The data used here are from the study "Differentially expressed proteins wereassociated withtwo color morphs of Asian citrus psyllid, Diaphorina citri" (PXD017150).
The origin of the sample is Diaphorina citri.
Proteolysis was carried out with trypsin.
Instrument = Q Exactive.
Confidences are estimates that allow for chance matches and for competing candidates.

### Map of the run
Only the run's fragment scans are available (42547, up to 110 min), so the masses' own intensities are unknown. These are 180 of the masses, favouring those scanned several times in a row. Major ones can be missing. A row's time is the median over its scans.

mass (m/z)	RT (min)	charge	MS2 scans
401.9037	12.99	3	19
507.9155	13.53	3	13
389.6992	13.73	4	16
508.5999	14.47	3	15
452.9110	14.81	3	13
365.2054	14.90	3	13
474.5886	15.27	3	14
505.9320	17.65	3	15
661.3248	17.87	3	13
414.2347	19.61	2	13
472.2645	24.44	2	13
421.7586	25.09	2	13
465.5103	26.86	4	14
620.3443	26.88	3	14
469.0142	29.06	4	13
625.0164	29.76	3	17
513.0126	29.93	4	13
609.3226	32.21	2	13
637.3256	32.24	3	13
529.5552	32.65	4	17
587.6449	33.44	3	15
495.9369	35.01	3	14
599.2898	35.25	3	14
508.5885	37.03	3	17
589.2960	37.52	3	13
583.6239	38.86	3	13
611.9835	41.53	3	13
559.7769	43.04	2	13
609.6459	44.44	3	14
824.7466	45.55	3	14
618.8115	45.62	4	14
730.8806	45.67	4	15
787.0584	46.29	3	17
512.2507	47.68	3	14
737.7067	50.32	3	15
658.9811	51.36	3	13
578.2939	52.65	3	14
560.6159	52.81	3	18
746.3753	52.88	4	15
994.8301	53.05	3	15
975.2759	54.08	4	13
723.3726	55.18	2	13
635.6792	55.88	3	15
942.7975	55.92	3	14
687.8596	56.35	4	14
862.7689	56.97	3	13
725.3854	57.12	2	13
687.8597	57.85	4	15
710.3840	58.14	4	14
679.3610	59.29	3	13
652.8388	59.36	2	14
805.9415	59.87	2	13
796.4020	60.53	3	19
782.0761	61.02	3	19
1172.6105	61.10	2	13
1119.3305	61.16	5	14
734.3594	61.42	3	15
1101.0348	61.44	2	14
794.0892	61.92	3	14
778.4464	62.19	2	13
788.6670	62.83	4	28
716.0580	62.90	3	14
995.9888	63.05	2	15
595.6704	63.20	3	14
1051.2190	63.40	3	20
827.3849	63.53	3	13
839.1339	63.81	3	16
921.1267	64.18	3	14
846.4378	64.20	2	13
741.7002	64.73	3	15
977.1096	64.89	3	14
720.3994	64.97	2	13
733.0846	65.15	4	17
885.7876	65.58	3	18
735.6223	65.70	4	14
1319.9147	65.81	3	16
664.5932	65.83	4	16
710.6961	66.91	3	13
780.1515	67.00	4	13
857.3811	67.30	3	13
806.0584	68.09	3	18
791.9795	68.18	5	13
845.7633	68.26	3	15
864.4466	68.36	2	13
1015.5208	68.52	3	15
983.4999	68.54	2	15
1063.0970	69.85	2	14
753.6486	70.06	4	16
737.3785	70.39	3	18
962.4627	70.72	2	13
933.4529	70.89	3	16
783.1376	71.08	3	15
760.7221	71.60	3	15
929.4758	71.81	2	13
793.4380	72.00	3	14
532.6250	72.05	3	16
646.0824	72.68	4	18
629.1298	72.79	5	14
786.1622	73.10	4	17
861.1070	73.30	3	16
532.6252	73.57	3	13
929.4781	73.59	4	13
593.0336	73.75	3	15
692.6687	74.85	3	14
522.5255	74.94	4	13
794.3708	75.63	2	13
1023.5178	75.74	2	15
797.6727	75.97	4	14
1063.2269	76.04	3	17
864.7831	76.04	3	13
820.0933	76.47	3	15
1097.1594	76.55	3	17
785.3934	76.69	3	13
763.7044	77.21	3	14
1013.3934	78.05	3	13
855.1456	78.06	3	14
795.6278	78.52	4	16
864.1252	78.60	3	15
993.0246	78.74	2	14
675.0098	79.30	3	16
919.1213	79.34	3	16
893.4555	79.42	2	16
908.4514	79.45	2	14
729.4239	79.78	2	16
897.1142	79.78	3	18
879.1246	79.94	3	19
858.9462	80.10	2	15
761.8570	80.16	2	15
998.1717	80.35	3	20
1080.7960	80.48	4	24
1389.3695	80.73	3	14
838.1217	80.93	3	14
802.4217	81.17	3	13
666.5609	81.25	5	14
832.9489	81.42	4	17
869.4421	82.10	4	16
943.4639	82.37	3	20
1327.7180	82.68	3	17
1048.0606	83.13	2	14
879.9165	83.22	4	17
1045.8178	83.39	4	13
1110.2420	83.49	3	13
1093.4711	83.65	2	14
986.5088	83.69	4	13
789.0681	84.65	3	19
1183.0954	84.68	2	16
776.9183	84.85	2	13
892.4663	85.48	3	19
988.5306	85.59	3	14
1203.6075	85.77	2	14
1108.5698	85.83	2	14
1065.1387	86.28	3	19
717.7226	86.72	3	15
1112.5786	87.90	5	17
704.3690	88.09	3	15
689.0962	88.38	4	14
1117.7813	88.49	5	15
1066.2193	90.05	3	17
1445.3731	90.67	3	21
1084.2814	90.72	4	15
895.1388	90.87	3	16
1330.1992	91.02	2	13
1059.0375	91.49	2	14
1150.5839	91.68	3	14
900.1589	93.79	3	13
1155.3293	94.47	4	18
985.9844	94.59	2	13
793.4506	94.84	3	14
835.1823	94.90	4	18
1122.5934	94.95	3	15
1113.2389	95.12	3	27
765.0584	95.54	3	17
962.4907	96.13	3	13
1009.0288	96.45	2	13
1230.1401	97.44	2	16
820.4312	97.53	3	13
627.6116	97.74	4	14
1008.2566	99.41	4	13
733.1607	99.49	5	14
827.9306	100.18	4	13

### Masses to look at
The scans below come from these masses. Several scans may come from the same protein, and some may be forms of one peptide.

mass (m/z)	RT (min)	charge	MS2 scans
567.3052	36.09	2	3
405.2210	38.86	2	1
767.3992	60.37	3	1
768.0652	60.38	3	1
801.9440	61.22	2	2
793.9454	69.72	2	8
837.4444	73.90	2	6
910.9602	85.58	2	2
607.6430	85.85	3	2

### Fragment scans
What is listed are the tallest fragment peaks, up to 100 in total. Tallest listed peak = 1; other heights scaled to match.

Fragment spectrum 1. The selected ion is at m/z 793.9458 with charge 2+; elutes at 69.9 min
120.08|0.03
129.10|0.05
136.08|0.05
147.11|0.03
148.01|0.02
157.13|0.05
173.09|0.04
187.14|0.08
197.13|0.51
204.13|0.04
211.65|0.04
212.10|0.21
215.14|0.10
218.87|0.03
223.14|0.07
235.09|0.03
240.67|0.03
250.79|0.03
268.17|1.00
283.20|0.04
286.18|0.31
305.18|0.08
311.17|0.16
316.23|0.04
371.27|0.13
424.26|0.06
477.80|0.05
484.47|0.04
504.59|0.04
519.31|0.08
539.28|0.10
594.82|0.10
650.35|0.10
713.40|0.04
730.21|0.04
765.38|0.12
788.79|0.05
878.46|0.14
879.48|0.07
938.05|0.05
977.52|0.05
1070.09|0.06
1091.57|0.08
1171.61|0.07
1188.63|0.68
Assignments: 129.10 y_1-H2O, 147.11 y_1, 173.09 internal TA, 187.14 a_2, 197.13 b_2-H2O, 204.13 y_2, 212.10 internal PN, 215.14 b_2, 268.17 b_3-H2O, 286.18 b_3, 305.18 y_3, 311.17 internal PNV, 424.26 internal LPNV, 519.31 y_5, 539.28 internal PNVLD, 594.82 y_11^2+, 650.35 y_6, 765.38 y_7, 878.46 y_8, 1091.57 y_10, 1171.61 y_11-NH3, 1188.63 y_11
Leading candidate: LTALPNVLDMTLTGK (confidence 99%)

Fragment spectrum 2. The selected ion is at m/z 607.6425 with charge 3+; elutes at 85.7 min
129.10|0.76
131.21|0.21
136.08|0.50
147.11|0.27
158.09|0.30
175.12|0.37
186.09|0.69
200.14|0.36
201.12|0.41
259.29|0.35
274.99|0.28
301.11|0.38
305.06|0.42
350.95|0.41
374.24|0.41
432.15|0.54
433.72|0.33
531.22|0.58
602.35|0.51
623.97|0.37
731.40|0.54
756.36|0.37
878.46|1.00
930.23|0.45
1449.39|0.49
Assignments: 129.10 y_1-H2O, 147.11 y_1, 158.09 a_2, 186.09 b_2, 301.11 b_3, 374.24 y_3, 432.15 b_4, 531.22 b_5, 602.35 y_5, 731.40 y_6, 878.46 y_7
Leading candidate: NADMVIEAVFEDINIK (confidence 99%)

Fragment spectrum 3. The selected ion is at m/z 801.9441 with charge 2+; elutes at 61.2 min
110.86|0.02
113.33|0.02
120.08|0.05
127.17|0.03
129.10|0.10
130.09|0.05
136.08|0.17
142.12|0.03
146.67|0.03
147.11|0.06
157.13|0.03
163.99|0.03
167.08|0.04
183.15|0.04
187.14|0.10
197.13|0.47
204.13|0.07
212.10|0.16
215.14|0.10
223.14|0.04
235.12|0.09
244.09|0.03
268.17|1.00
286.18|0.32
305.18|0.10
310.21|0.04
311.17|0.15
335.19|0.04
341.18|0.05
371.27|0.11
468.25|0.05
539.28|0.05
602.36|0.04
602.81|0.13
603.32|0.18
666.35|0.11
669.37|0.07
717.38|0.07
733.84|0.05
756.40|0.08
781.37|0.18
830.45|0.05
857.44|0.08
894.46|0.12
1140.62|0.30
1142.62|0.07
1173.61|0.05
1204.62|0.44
Compared with scan 1, this peptide measures about 16.00 Da heavier. The peaks in common include scan 1's b_2, b_3, y_1, y_2 and y_3. Shifted by that mass, divided by the ion's charge: that scan's y_6 to 666.35, y_7 to 781.37, y_8 to 894.46, y_11 to 1204.62, y_11^2+ to 602.81.
Assignments: 129.10 y_1-H2O, 130.09 y_1-NH3, 147.11 y_1, 187.14 a_2, 197.13 b_2-H2O, 204.13 y_2, 212.10 internal PN, 215.14 b_2, 268.17 b_3-H2O, 286.18 b_3, 305.18 y_3, 311.17 internal PNV, 539.28 internal PNVLD, 602.81 y_11^2+, 603.32 y_11^2+ iso1, 666.35 y_6, 717.38 y_7-CH4SO, 781.37 y_7, 894.46 y_8, 1140.62 y_11-CH4SO, 1204.62 y_11
Leading candidate: LTALPNVLDM(ox)TLTGK (confidence 99%)

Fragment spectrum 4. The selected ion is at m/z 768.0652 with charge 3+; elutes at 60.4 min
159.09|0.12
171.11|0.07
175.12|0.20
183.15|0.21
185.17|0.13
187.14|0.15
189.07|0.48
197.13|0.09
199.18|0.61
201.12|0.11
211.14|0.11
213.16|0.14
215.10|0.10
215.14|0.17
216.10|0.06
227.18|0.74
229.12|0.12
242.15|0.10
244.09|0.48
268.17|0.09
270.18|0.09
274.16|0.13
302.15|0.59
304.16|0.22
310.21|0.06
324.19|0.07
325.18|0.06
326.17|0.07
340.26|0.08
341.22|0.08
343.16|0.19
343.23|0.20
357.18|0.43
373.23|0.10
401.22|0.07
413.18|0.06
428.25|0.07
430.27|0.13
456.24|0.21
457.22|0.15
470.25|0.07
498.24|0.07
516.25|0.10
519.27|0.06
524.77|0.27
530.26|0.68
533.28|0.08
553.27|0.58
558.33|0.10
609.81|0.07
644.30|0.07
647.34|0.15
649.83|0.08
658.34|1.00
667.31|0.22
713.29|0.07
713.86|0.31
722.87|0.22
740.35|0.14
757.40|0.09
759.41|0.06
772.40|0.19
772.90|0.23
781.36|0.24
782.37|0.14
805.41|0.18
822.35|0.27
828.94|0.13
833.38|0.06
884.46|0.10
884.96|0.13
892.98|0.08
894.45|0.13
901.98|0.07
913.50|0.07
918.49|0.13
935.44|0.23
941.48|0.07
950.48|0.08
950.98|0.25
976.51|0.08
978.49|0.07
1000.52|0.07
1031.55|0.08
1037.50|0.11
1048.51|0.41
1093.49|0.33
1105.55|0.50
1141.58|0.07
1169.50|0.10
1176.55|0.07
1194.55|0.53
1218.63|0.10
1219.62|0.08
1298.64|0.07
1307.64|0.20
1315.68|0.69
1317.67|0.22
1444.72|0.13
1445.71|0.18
Assignments: 171.11 internal GI, 175.12 y_1, 183.15 internal PL-CO, 185.17 internal IV-CO, 189.07 b_2, 201.12 internal VE-CO, 211.14 internal PL, 213.16 internal IV, 215.10 internal VD, 216.10 internal DQ-CO, 229.12 internal VE, 242.15 internal QL, 244.09 internal DQ, 268.17 internal PLG, 270.18 internal GIV, 274.16 a_3, 302.15 b_3, 304.16 y_2, 325.18 internal LGPG, 326.17 internal VEP, 341.22 internal QLV, 343.16 internal VDQ, 357.18 internal DQL, 373.23 a_4, 401.22 b_4, 456.24 internal IVDQ, 498.24 b_5-H2O, 516.25 b_5, 519.27 internal PGLNH, 524.77 y_9^2+, 530.26 y_4, 553.27 y_10^2+, 609.81 y_11^2+, 644.30 b_6, 649.83 y_12-NH3^2+, 658.34 y_12^2+, 667.31 y_5, 713.86 y_13-H2O^2+, 722.87 y_13^2+, 757.40 b_7, 772.40 y_14^2+, 772.90 y_14^2+ iso1, 781.36 y_6, 828.94 y_15^2+, 884.46 y_16-NH3^2+, 884.96 y_16-NH3^2+ iso1, 892.98 y_16^2+, 894.45 y_7, 941.48 y_17-H2O^2+, 950.48 y_17^2+, 950.98 y_17^2+ iso1, 1048.51 y_9, 1105.55 y_10, 1218.63 y_11, 1298.64 y_12-NH3, 1315.68 y_12, 1444.72 y_13, 1445.71 y_13 iso1
Leading candidate: MGIVDQLVEPLGPGLNHPEER picked at isotope +2 (confidence 99%)

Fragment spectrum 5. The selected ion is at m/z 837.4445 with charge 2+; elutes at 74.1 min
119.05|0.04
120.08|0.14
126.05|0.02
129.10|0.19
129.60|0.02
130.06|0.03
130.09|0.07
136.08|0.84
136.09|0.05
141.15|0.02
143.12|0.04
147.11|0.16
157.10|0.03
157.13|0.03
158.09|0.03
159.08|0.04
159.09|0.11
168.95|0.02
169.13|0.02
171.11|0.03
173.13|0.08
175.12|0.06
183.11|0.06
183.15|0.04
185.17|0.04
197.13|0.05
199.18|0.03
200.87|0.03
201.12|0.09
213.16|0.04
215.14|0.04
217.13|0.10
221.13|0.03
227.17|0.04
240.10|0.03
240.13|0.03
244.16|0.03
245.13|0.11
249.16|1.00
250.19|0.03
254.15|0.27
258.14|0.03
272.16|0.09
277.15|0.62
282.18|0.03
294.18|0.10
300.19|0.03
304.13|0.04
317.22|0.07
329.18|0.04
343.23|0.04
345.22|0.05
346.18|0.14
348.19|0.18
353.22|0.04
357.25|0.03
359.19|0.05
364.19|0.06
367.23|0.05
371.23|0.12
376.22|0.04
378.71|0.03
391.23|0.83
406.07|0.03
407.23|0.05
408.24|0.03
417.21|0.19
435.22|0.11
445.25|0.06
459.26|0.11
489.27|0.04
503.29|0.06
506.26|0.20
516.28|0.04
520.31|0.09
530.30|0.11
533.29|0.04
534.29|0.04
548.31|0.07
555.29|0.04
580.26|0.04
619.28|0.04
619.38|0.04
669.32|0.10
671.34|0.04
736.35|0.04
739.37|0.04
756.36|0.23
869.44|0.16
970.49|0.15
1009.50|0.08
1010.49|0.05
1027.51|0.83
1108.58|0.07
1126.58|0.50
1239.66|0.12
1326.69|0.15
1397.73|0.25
Assignments: 120.08 F immonium, 129.10 y_1-H2O, 130.09 y_1-NH3, 136.08 Y immonium, 147.11 y_1, 157.10 internal VG, 159.08 internal AS, 173.13 internal SL-CO, 183.11 internal SL-H2O, 185.17 internal LV-CO, 197.13 internal TL-H2O, 201.12 internal SL, 213.16 internal LV, 215.14 internal TL, 217.13 internal PF-CO, 240.13 internal VGT-H2O, 245.13 internal PF, 249.16 a_2, 254.15 internal LAS-H2O, 258.14 internal VGT, 272.16 internal LAS, 277.15 b_2, 282.18 internal SLV-H2O, 294.18 y_2, 300.19 internal SLV, 346.18 internal LSY-H2O, 348.19 b_3, 359.19 internal GTLS, 364.19 internal LSY, 371.23 internal ASLV, 391.23 y_3, 407.23 a_4, 417.21 b_4-H2O, 435.22 b_4, 506.26 y_4, 520.31 a_5, 530.30 b_5-H2O, 548.31 b_5, 669.32 y_5, 756.36 y_6, 869.44 y_7, 970.49 y_8, 1009.50 y_9-H2O, 1010.49 y_9-NH3, 1027.51 y_9, 1108.58 y_10-H2O, 1126.58 y_10, 1239.66 y_11, 1326.69 y_12, 1397.73 y_13
Leading candidate: YLASLVGTLSYDPFK (confidence 99%)

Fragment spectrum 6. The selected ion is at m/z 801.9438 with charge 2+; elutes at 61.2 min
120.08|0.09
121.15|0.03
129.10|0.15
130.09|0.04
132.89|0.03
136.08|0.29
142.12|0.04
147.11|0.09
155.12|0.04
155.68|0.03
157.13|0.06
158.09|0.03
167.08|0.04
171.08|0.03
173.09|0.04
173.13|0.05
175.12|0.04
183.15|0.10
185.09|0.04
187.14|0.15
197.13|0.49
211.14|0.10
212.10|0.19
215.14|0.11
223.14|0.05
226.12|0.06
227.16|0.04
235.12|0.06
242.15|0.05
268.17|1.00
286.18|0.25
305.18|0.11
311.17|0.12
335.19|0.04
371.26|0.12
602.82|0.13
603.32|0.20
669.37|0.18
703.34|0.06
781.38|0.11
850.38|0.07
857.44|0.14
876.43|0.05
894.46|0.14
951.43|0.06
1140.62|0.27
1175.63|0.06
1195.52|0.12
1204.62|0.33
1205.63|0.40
The same precursor as scan 3 and at about the same time. The peaks in common include scan 3's b_2, b_3, y_1, y_3, y_7, y_8, y_11 and y_11^2+.
Assignments: 129.10 y_1-H2O, 130.09 y_1-NH3, 147.11 y_1, 173.09 internal TA, 183.15 internal LP-CO, 187.14 a_2, 197.13 b_2-H2O, 211.14 internal LP, 212.10 internal PN, 215.14 b_2, 268.17 b_3-H2O, 286.18 b_3, 305.18 y_3, 311.17 internal PNV, 602.82 y_11^2+, 781.38 y_7, 894.46 y_8, 1140.62 y_11-CH4SO, 1204.62 y_11, 1205.63 y_11 iso1
Leading candidate: LTALPNVLDM(ox)TLTGK (confidence 99%)

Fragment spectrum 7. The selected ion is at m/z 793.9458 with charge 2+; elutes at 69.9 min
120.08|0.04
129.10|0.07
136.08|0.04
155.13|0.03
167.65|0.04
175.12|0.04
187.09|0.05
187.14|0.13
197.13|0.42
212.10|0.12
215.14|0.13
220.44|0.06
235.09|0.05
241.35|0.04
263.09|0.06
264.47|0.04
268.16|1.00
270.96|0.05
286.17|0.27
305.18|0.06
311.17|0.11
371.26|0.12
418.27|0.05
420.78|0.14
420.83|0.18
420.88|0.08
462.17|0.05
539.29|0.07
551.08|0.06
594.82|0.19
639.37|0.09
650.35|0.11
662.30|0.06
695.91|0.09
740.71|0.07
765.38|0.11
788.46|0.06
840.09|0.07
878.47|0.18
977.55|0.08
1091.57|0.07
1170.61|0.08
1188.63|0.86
The same precursor as scan 1 and at about the same time. Recurring here: that scan's b_3, y_3, y_6, y_7, y_8, y_10, y_11 and y_11^2+.
Assignments: 129.10 y_1-H2O, 187.14 a_2, 197.13 b_2-H2O, 212.10 internal PN, 215.14 b_2, 268.16 b_3-H2O, 286.17 b_3, 305.18 y_3, 311.17 internal PNV, 418.27 y_4, 539.29 internal PNVLD, 594.82 y_11^2+, 650.35 y_6, 765.38 y_7, 878.47 y_8, 977.55 y_9, 1091.57 y_10, 1170.61 y_11-H2O, 1188.63 y_11
Leading candidate: LTALPNVLDMTLTGK (confidence 99%)

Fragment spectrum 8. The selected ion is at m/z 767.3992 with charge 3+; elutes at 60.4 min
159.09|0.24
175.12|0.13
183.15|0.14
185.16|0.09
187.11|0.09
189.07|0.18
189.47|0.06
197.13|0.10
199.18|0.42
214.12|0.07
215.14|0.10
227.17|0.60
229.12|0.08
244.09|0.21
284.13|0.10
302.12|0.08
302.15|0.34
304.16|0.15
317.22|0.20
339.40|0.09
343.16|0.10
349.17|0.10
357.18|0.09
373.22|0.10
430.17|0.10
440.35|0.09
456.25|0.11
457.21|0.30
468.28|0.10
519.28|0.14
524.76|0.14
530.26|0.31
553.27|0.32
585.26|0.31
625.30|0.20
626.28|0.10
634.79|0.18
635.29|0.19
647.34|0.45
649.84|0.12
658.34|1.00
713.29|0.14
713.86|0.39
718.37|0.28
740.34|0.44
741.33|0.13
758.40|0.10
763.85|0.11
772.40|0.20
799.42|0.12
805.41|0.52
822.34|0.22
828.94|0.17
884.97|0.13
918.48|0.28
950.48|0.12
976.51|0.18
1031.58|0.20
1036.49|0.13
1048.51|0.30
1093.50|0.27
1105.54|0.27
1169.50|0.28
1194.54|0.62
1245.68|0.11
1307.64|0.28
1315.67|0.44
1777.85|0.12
Assignments: 175.12 y_1, 189.07 b_2, 302.15 b_3, 304.16 y_2, 343.16 internal VDQ, 357.18 internal DQL, 524.76 y_9^2+, 530.26 y_4, 553.27 y_10^2+, 658.34 y_12^2+, 713.86 y_13-H2O^2+, 772.40 y_14^2+, 828.94 y_15^2+, 950.48 y_17^2+, 1048.51 y_9, 1105.54 y_10, 1315.67 y_12
Leading candidate: MGIVDQLVEPLGPGLNHPEER (confidence 99%)
Likely also present: RDGQPADWQDVILSAGASDGIK [z=3] - 317.22 y_3, 457.21 b_4, 519.28 y_5, 625.30 b_6, 647.34 y_7, 718.37 y_8, 805.41 y_9, 1031.58 y_11, 1169.50 b_10

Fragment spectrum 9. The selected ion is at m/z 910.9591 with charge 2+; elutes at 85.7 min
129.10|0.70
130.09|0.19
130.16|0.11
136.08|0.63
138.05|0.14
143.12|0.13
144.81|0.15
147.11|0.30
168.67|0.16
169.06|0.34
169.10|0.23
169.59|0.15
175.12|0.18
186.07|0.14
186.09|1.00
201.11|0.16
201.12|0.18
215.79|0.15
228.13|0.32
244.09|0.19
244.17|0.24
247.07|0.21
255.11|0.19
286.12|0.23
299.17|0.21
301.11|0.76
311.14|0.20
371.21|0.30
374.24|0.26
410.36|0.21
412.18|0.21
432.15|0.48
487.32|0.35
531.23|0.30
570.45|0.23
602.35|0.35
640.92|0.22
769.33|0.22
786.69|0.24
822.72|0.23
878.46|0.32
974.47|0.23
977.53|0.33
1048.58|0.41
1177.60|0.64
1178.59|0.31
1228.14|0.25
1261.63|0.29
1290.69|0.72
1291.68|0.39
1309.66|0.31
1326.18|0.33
The same neutral mass as scan 2, at another charge and at about the same time. The peaks in common include scan 2's b_2, b_3, b_4, b_5, y_1, y_3, y_5 and y_7.
Assignments: 129.10 y_1-H2O, 130.09 y_1-NH3, 147.11 y_1, 169.06 b_2-NH3, 186.09 b_2, 228.13 internal IN, 247.07 internal DM, 301.11 b_3, 374.24 y_3, 432.15 b_4, 487.32 y_4, 531.23 b_5, 602.35 y_5, 878.46 y_7, 977.53 y_8, 1177.60 y_10, 1290.69 y_11
Leading candidate: NADMVIEAVFEDINIK (confidence 99%)

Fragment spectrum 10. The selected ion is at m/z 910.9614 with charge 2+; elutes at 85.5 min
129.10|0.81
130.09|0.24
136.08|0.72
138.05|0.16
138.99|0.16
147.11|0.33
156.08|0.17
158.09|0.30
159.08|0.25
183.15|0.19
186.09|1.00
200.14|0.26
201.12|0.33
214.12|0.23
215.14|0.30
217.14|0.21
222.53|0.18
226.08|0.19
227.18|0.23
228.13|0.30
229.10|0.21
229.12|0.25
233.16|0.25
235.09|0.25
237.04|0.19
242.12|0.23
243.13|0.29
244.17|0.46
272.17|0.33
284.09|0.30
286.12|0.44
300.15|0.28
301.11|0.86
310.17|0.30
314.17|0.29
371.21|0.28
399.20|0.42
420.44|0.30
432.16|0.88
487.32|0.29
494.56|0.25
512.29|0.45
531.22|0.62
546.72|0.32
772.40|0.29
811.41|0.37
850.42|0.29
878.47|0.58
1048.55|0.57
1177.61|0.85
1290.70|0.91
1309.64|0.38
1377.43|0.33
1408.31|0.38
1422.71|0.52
The same neutral mass as scan 2, at another charge and at about the same time. The peaks in common include scan 2's b_2, b_3, b_4, b_5, y_1 and y_7.
Assignments: 129.10 y_1-H2O, 130.09 y_1-NH3, 147.11 y_1, 158.09 a_2, 186.09 b_2, 284.09 b_3-NH3, 300.15 internal EAV, 301.11 b_3, 314.17 internal IEA, 432.16 b_4, 487.32 y_4, 531.22 b_5, 878.47 y_7, 1177.61 y_10, 1290.70 y_11
Leading candidate: NADMVIEAVFEDINIK (confidence 99%)

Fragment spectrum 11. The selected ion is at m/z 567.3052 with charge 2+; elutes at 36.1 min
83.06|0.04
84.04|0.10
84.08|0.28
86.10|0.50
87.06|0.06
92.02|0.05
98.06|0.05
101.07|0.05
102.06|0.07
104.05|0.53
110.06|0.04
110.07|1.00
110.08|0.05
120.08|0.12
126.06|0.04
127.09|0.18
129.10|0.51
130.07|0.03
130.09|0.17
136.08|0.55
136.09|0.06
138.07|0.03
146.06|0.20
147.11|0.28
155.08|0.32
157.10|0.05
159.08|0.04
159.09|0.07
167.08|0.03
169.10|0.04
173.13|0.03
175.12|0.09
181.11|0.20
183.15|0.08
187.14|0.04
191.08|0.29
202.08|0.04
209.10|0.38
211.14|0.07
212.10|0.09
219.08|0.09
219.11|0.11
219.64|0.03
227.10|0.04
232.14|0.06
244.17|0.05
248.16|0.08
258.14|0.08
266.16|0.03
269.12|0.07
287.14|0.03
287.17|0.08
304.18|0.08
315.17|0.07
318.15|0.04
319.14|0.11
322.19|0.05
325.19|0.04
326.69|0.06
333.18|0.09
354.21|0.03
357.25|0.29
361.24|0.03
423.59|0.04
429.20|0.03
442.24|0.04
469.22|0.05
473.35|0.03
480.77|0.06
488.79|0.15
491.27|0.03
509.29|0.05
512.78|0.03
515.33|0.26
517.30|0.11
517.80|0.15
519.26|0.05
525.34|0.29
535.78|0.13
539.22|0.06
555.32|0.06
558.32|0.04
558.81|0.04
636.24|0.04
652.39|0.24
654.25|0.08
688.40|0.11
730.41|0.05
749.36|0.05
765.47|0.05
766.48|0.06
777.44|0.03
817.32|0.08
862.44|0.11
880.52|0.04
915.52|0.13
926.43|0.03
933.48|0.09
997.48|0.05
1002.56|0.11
Assignments: 84.08 K-NH3 immonium, 86.10 L/I immonium, 104.05 M immonium, 129.10 y_1-H2O, 130.09 y_1-NH3, 136.08 Y immonium, 147.11 y_1, 191.08 a_2, 202.08 internal SGG, 219.08 b_2, 315.17 internal SGGL, 357.25 y_3, 525.34 y_5, 688.40 y_6, 915.52 y_9, 1002.56 y_10
Leading candidate: MSGGLYPAPLK (confidence 99%)

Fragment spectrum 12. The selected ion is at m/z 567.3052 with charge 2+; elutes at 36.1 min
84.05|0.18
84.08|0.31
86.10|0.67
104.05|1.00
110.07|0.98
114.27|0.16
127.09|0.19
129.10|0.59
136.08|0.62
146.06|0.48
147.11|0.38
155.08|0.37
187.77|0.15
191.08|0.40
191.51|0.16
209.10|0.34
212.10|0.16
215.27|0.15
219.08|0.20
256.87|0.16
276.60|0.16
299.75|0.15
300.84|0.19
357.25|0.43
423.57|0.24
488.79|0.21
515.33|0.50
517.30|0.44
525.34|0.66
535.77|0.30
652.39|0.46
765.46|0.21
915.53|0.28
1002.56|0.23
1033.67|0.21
Same precursor as scan 11 and at about the same time. The peaks in common include scan 11's b_2, y_1, y_3, y_5, y_9 and y_10.
Assignments: 84.08 K-NH3 immonium, 86.10 L/I immonium, 104.05 M immonium, 129.10 y_1-H2O, 136.08 Y immonium, 147.11 y_1, 191.08 a_2, 219.08 b_2, 357.25 y_3, 525.34 y_5, 915.53 y_9, 1002.56 y_10
Leading candidate: MSGGLYPAPLK (confidence 99%)

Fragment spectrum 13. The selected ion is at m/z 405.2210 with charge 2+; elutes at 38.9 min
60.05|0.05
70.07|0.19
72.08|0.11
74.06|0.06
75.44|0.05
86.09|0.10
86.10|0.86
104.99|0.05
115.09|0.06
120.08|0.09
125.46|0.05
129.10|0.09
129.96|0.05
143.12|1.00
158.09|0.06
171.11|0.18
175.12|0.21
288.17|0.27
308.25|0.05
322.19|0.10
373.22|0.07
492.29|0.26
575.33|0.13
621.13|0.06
Assignments: 86.10 L/I immonium, 120.08 F immonium, 143.12 a_2, 158.09 y_1-NH3, 171.11 b_2, 175.12 y_1, 322.19 y_2, 373.22 p-CH4SO^2+, 492.29 y_4, 575.33 y_5-CH4SO
Leading candidate: GLM(ox)GLFR (confidence 99%)

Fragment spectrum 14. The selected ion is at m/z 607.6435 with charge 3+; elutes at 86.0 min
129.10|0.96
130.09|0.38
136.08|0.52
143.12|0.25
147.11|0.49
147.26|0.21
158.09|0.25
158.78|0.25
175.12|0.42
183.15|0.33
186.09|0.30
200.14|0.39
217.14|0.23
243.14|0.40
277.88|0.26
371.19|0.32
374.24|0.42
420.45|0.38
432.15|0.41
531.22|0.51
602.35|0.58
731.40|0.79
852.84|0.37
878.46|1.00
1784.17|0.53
The same neutral mass as scan 10, in a different charge state and at about the same time. The peaks in common include that scan's b_2, b_4, b_5, y_1 and y_7.
Assignments: 129.10 y_1-H2O, 130.09 y_1-NH3, 147.11 y_1, 158.09 a_2, 186.09 b_2, 243.14 internal IE, 374.24 y_3, 432.15 b_4, 531.22 b_5, 602.35 y_5, 731.40 y_6, 878.46 y_7
Leading candidate: NADMVIEAVFEDINIK (confidence 99%)

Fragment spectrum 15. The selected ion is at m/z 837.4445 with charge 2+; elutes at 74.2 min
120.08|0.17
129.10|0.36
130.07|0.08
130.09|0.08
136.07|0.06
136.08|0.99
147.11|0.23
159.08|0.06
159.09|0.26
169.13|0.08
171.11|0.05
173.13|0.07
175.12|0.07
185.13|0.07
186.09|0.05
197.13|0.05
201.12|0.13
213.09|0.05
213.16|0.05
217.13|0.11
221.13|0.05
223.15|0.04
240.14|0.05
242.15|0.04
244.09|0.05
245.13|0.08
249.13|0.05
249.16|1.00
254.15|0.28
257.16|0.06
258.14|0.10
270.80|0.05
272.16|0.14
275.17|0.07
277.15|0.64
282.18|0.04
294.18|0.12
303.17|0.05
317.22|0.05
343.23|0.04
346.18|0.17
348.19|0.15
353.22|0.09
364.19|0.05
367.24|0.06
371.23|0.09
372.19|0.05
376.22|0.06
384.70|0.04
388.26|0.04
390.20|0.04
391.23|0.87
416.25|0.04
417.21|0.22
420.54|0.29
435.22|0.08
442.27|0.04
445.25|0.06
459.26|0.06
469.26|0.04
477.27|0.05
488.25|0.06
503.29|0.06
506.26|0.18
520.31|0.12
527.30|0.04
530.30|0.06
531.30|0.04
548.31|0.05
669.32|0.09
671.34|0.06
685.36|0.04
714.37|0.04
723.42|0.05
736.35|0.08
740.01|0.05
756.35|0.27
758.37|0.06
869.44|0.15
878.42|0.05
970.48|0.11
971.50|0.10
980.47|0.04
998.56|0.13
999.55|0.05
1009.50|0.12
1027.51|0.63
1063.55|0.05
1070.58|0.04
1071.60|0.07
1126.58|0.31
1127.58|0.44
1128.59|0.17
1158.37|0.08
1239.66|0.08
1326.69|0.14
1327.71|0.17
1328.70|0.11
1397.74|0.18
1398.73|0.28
The same precursor as scan 5 and at about the same time. The peaks in common include that scan's y_6, y_7, y_8, y_9, y_10, y_11, y_12 and y_13.
Assignments: 120.08 F immonium, 129.10 y_1-H2O, 130.09 y_1-NH3, 136.08 Y immonium, 147.11 y_1, 159.08 internal AS, 173.13 internal SL-CO, 185.13 internal LA, 201.12 internal SL, 213.09 internal DP, 213.16 internal LV, 217.13 internal PF-CO, 240.14 internal VGT-H2O, 245.13 internal PF, 249.16 a_2, 254.15 internal LAS-H2O, 258.14 internal VGT, 272.16 internal LAS, 277.15 b_2, 294.18 y_2, 346.18 internal LSY-H2O, 348.19 b_3, 364.19 internal LSY, 371.23 internal ASLV, 391.23 y_3, 417.21 b_4-H2O, 435.22 b_4, 488.25 y_4-H2O, 506.26 y_4, 520.31 a_5, 530.30 b_5-H2O, 548.31 b_5, 669.32 y_5, 756.35 y_6, 869.44 y_7, 970.48 y_8, 1009.50 y_9-H2O, 1027.51 y_9, 1126.58 y_10, 1239.66 y_11, 1326.69 y_12, 1397.74 y_13, 1398.73 y_13 iso1
Leading candidate: YLASLVGTLSYDPFK (confidence 99%)

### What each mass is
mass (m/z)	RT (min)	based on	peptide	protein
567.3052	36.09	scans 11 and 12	MSGGLYPAPLK	enoyl-CoA hydratase (A0A1S3D1B5)
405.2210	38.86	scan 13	GLM(ox)GLFR	enoyl-CoA hydratase (A0A1S3D1B5)
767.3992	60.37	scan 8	MGIVDQLVEPLGPGLNHPEER	enoyl-CoA hydratase (A0A1S3D1B5)
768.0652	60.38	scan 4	MGIVDQLVEPLGPGLNHPEER picked at isotope +2	enoyl-CoA hydratase (A0A1S3D1B5)
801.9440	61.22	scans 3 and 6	LTALPNVLDM(ox)TLTGK	enoyl-CoA hydratase (A0A1S3D1B5)
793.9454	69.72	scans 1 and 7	LTALPNVLDMTLTGK	enoyl-CoA hydratase (A0A1S3D1B5)
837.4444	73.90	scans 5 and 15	YLASLVGTLSYDPFK	enoyl-CoA hydratase (A0A1S3D1B5)
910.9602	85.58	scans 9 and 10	NADMVIEAVFEDINIK	enoyl-CoA hydratase (A0A1S3D1B5)
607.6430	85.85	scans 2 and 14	NADMVIEAVFEDINIK	enoyl-CoA hydratase (A0A1S3D1B5)

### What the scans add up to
- Scans 1, 2, 3, 4, 5, 6, 7, 8, 9, 10, 11, 12, 13, 14 and 15: 6 peptides of enoyl-CoA hydratase (LOC103508490, A0A1S3D1B5). These scans cover residues 263-277, 287-307, 366-376, 411-417 and 498-528 of its 586 residues.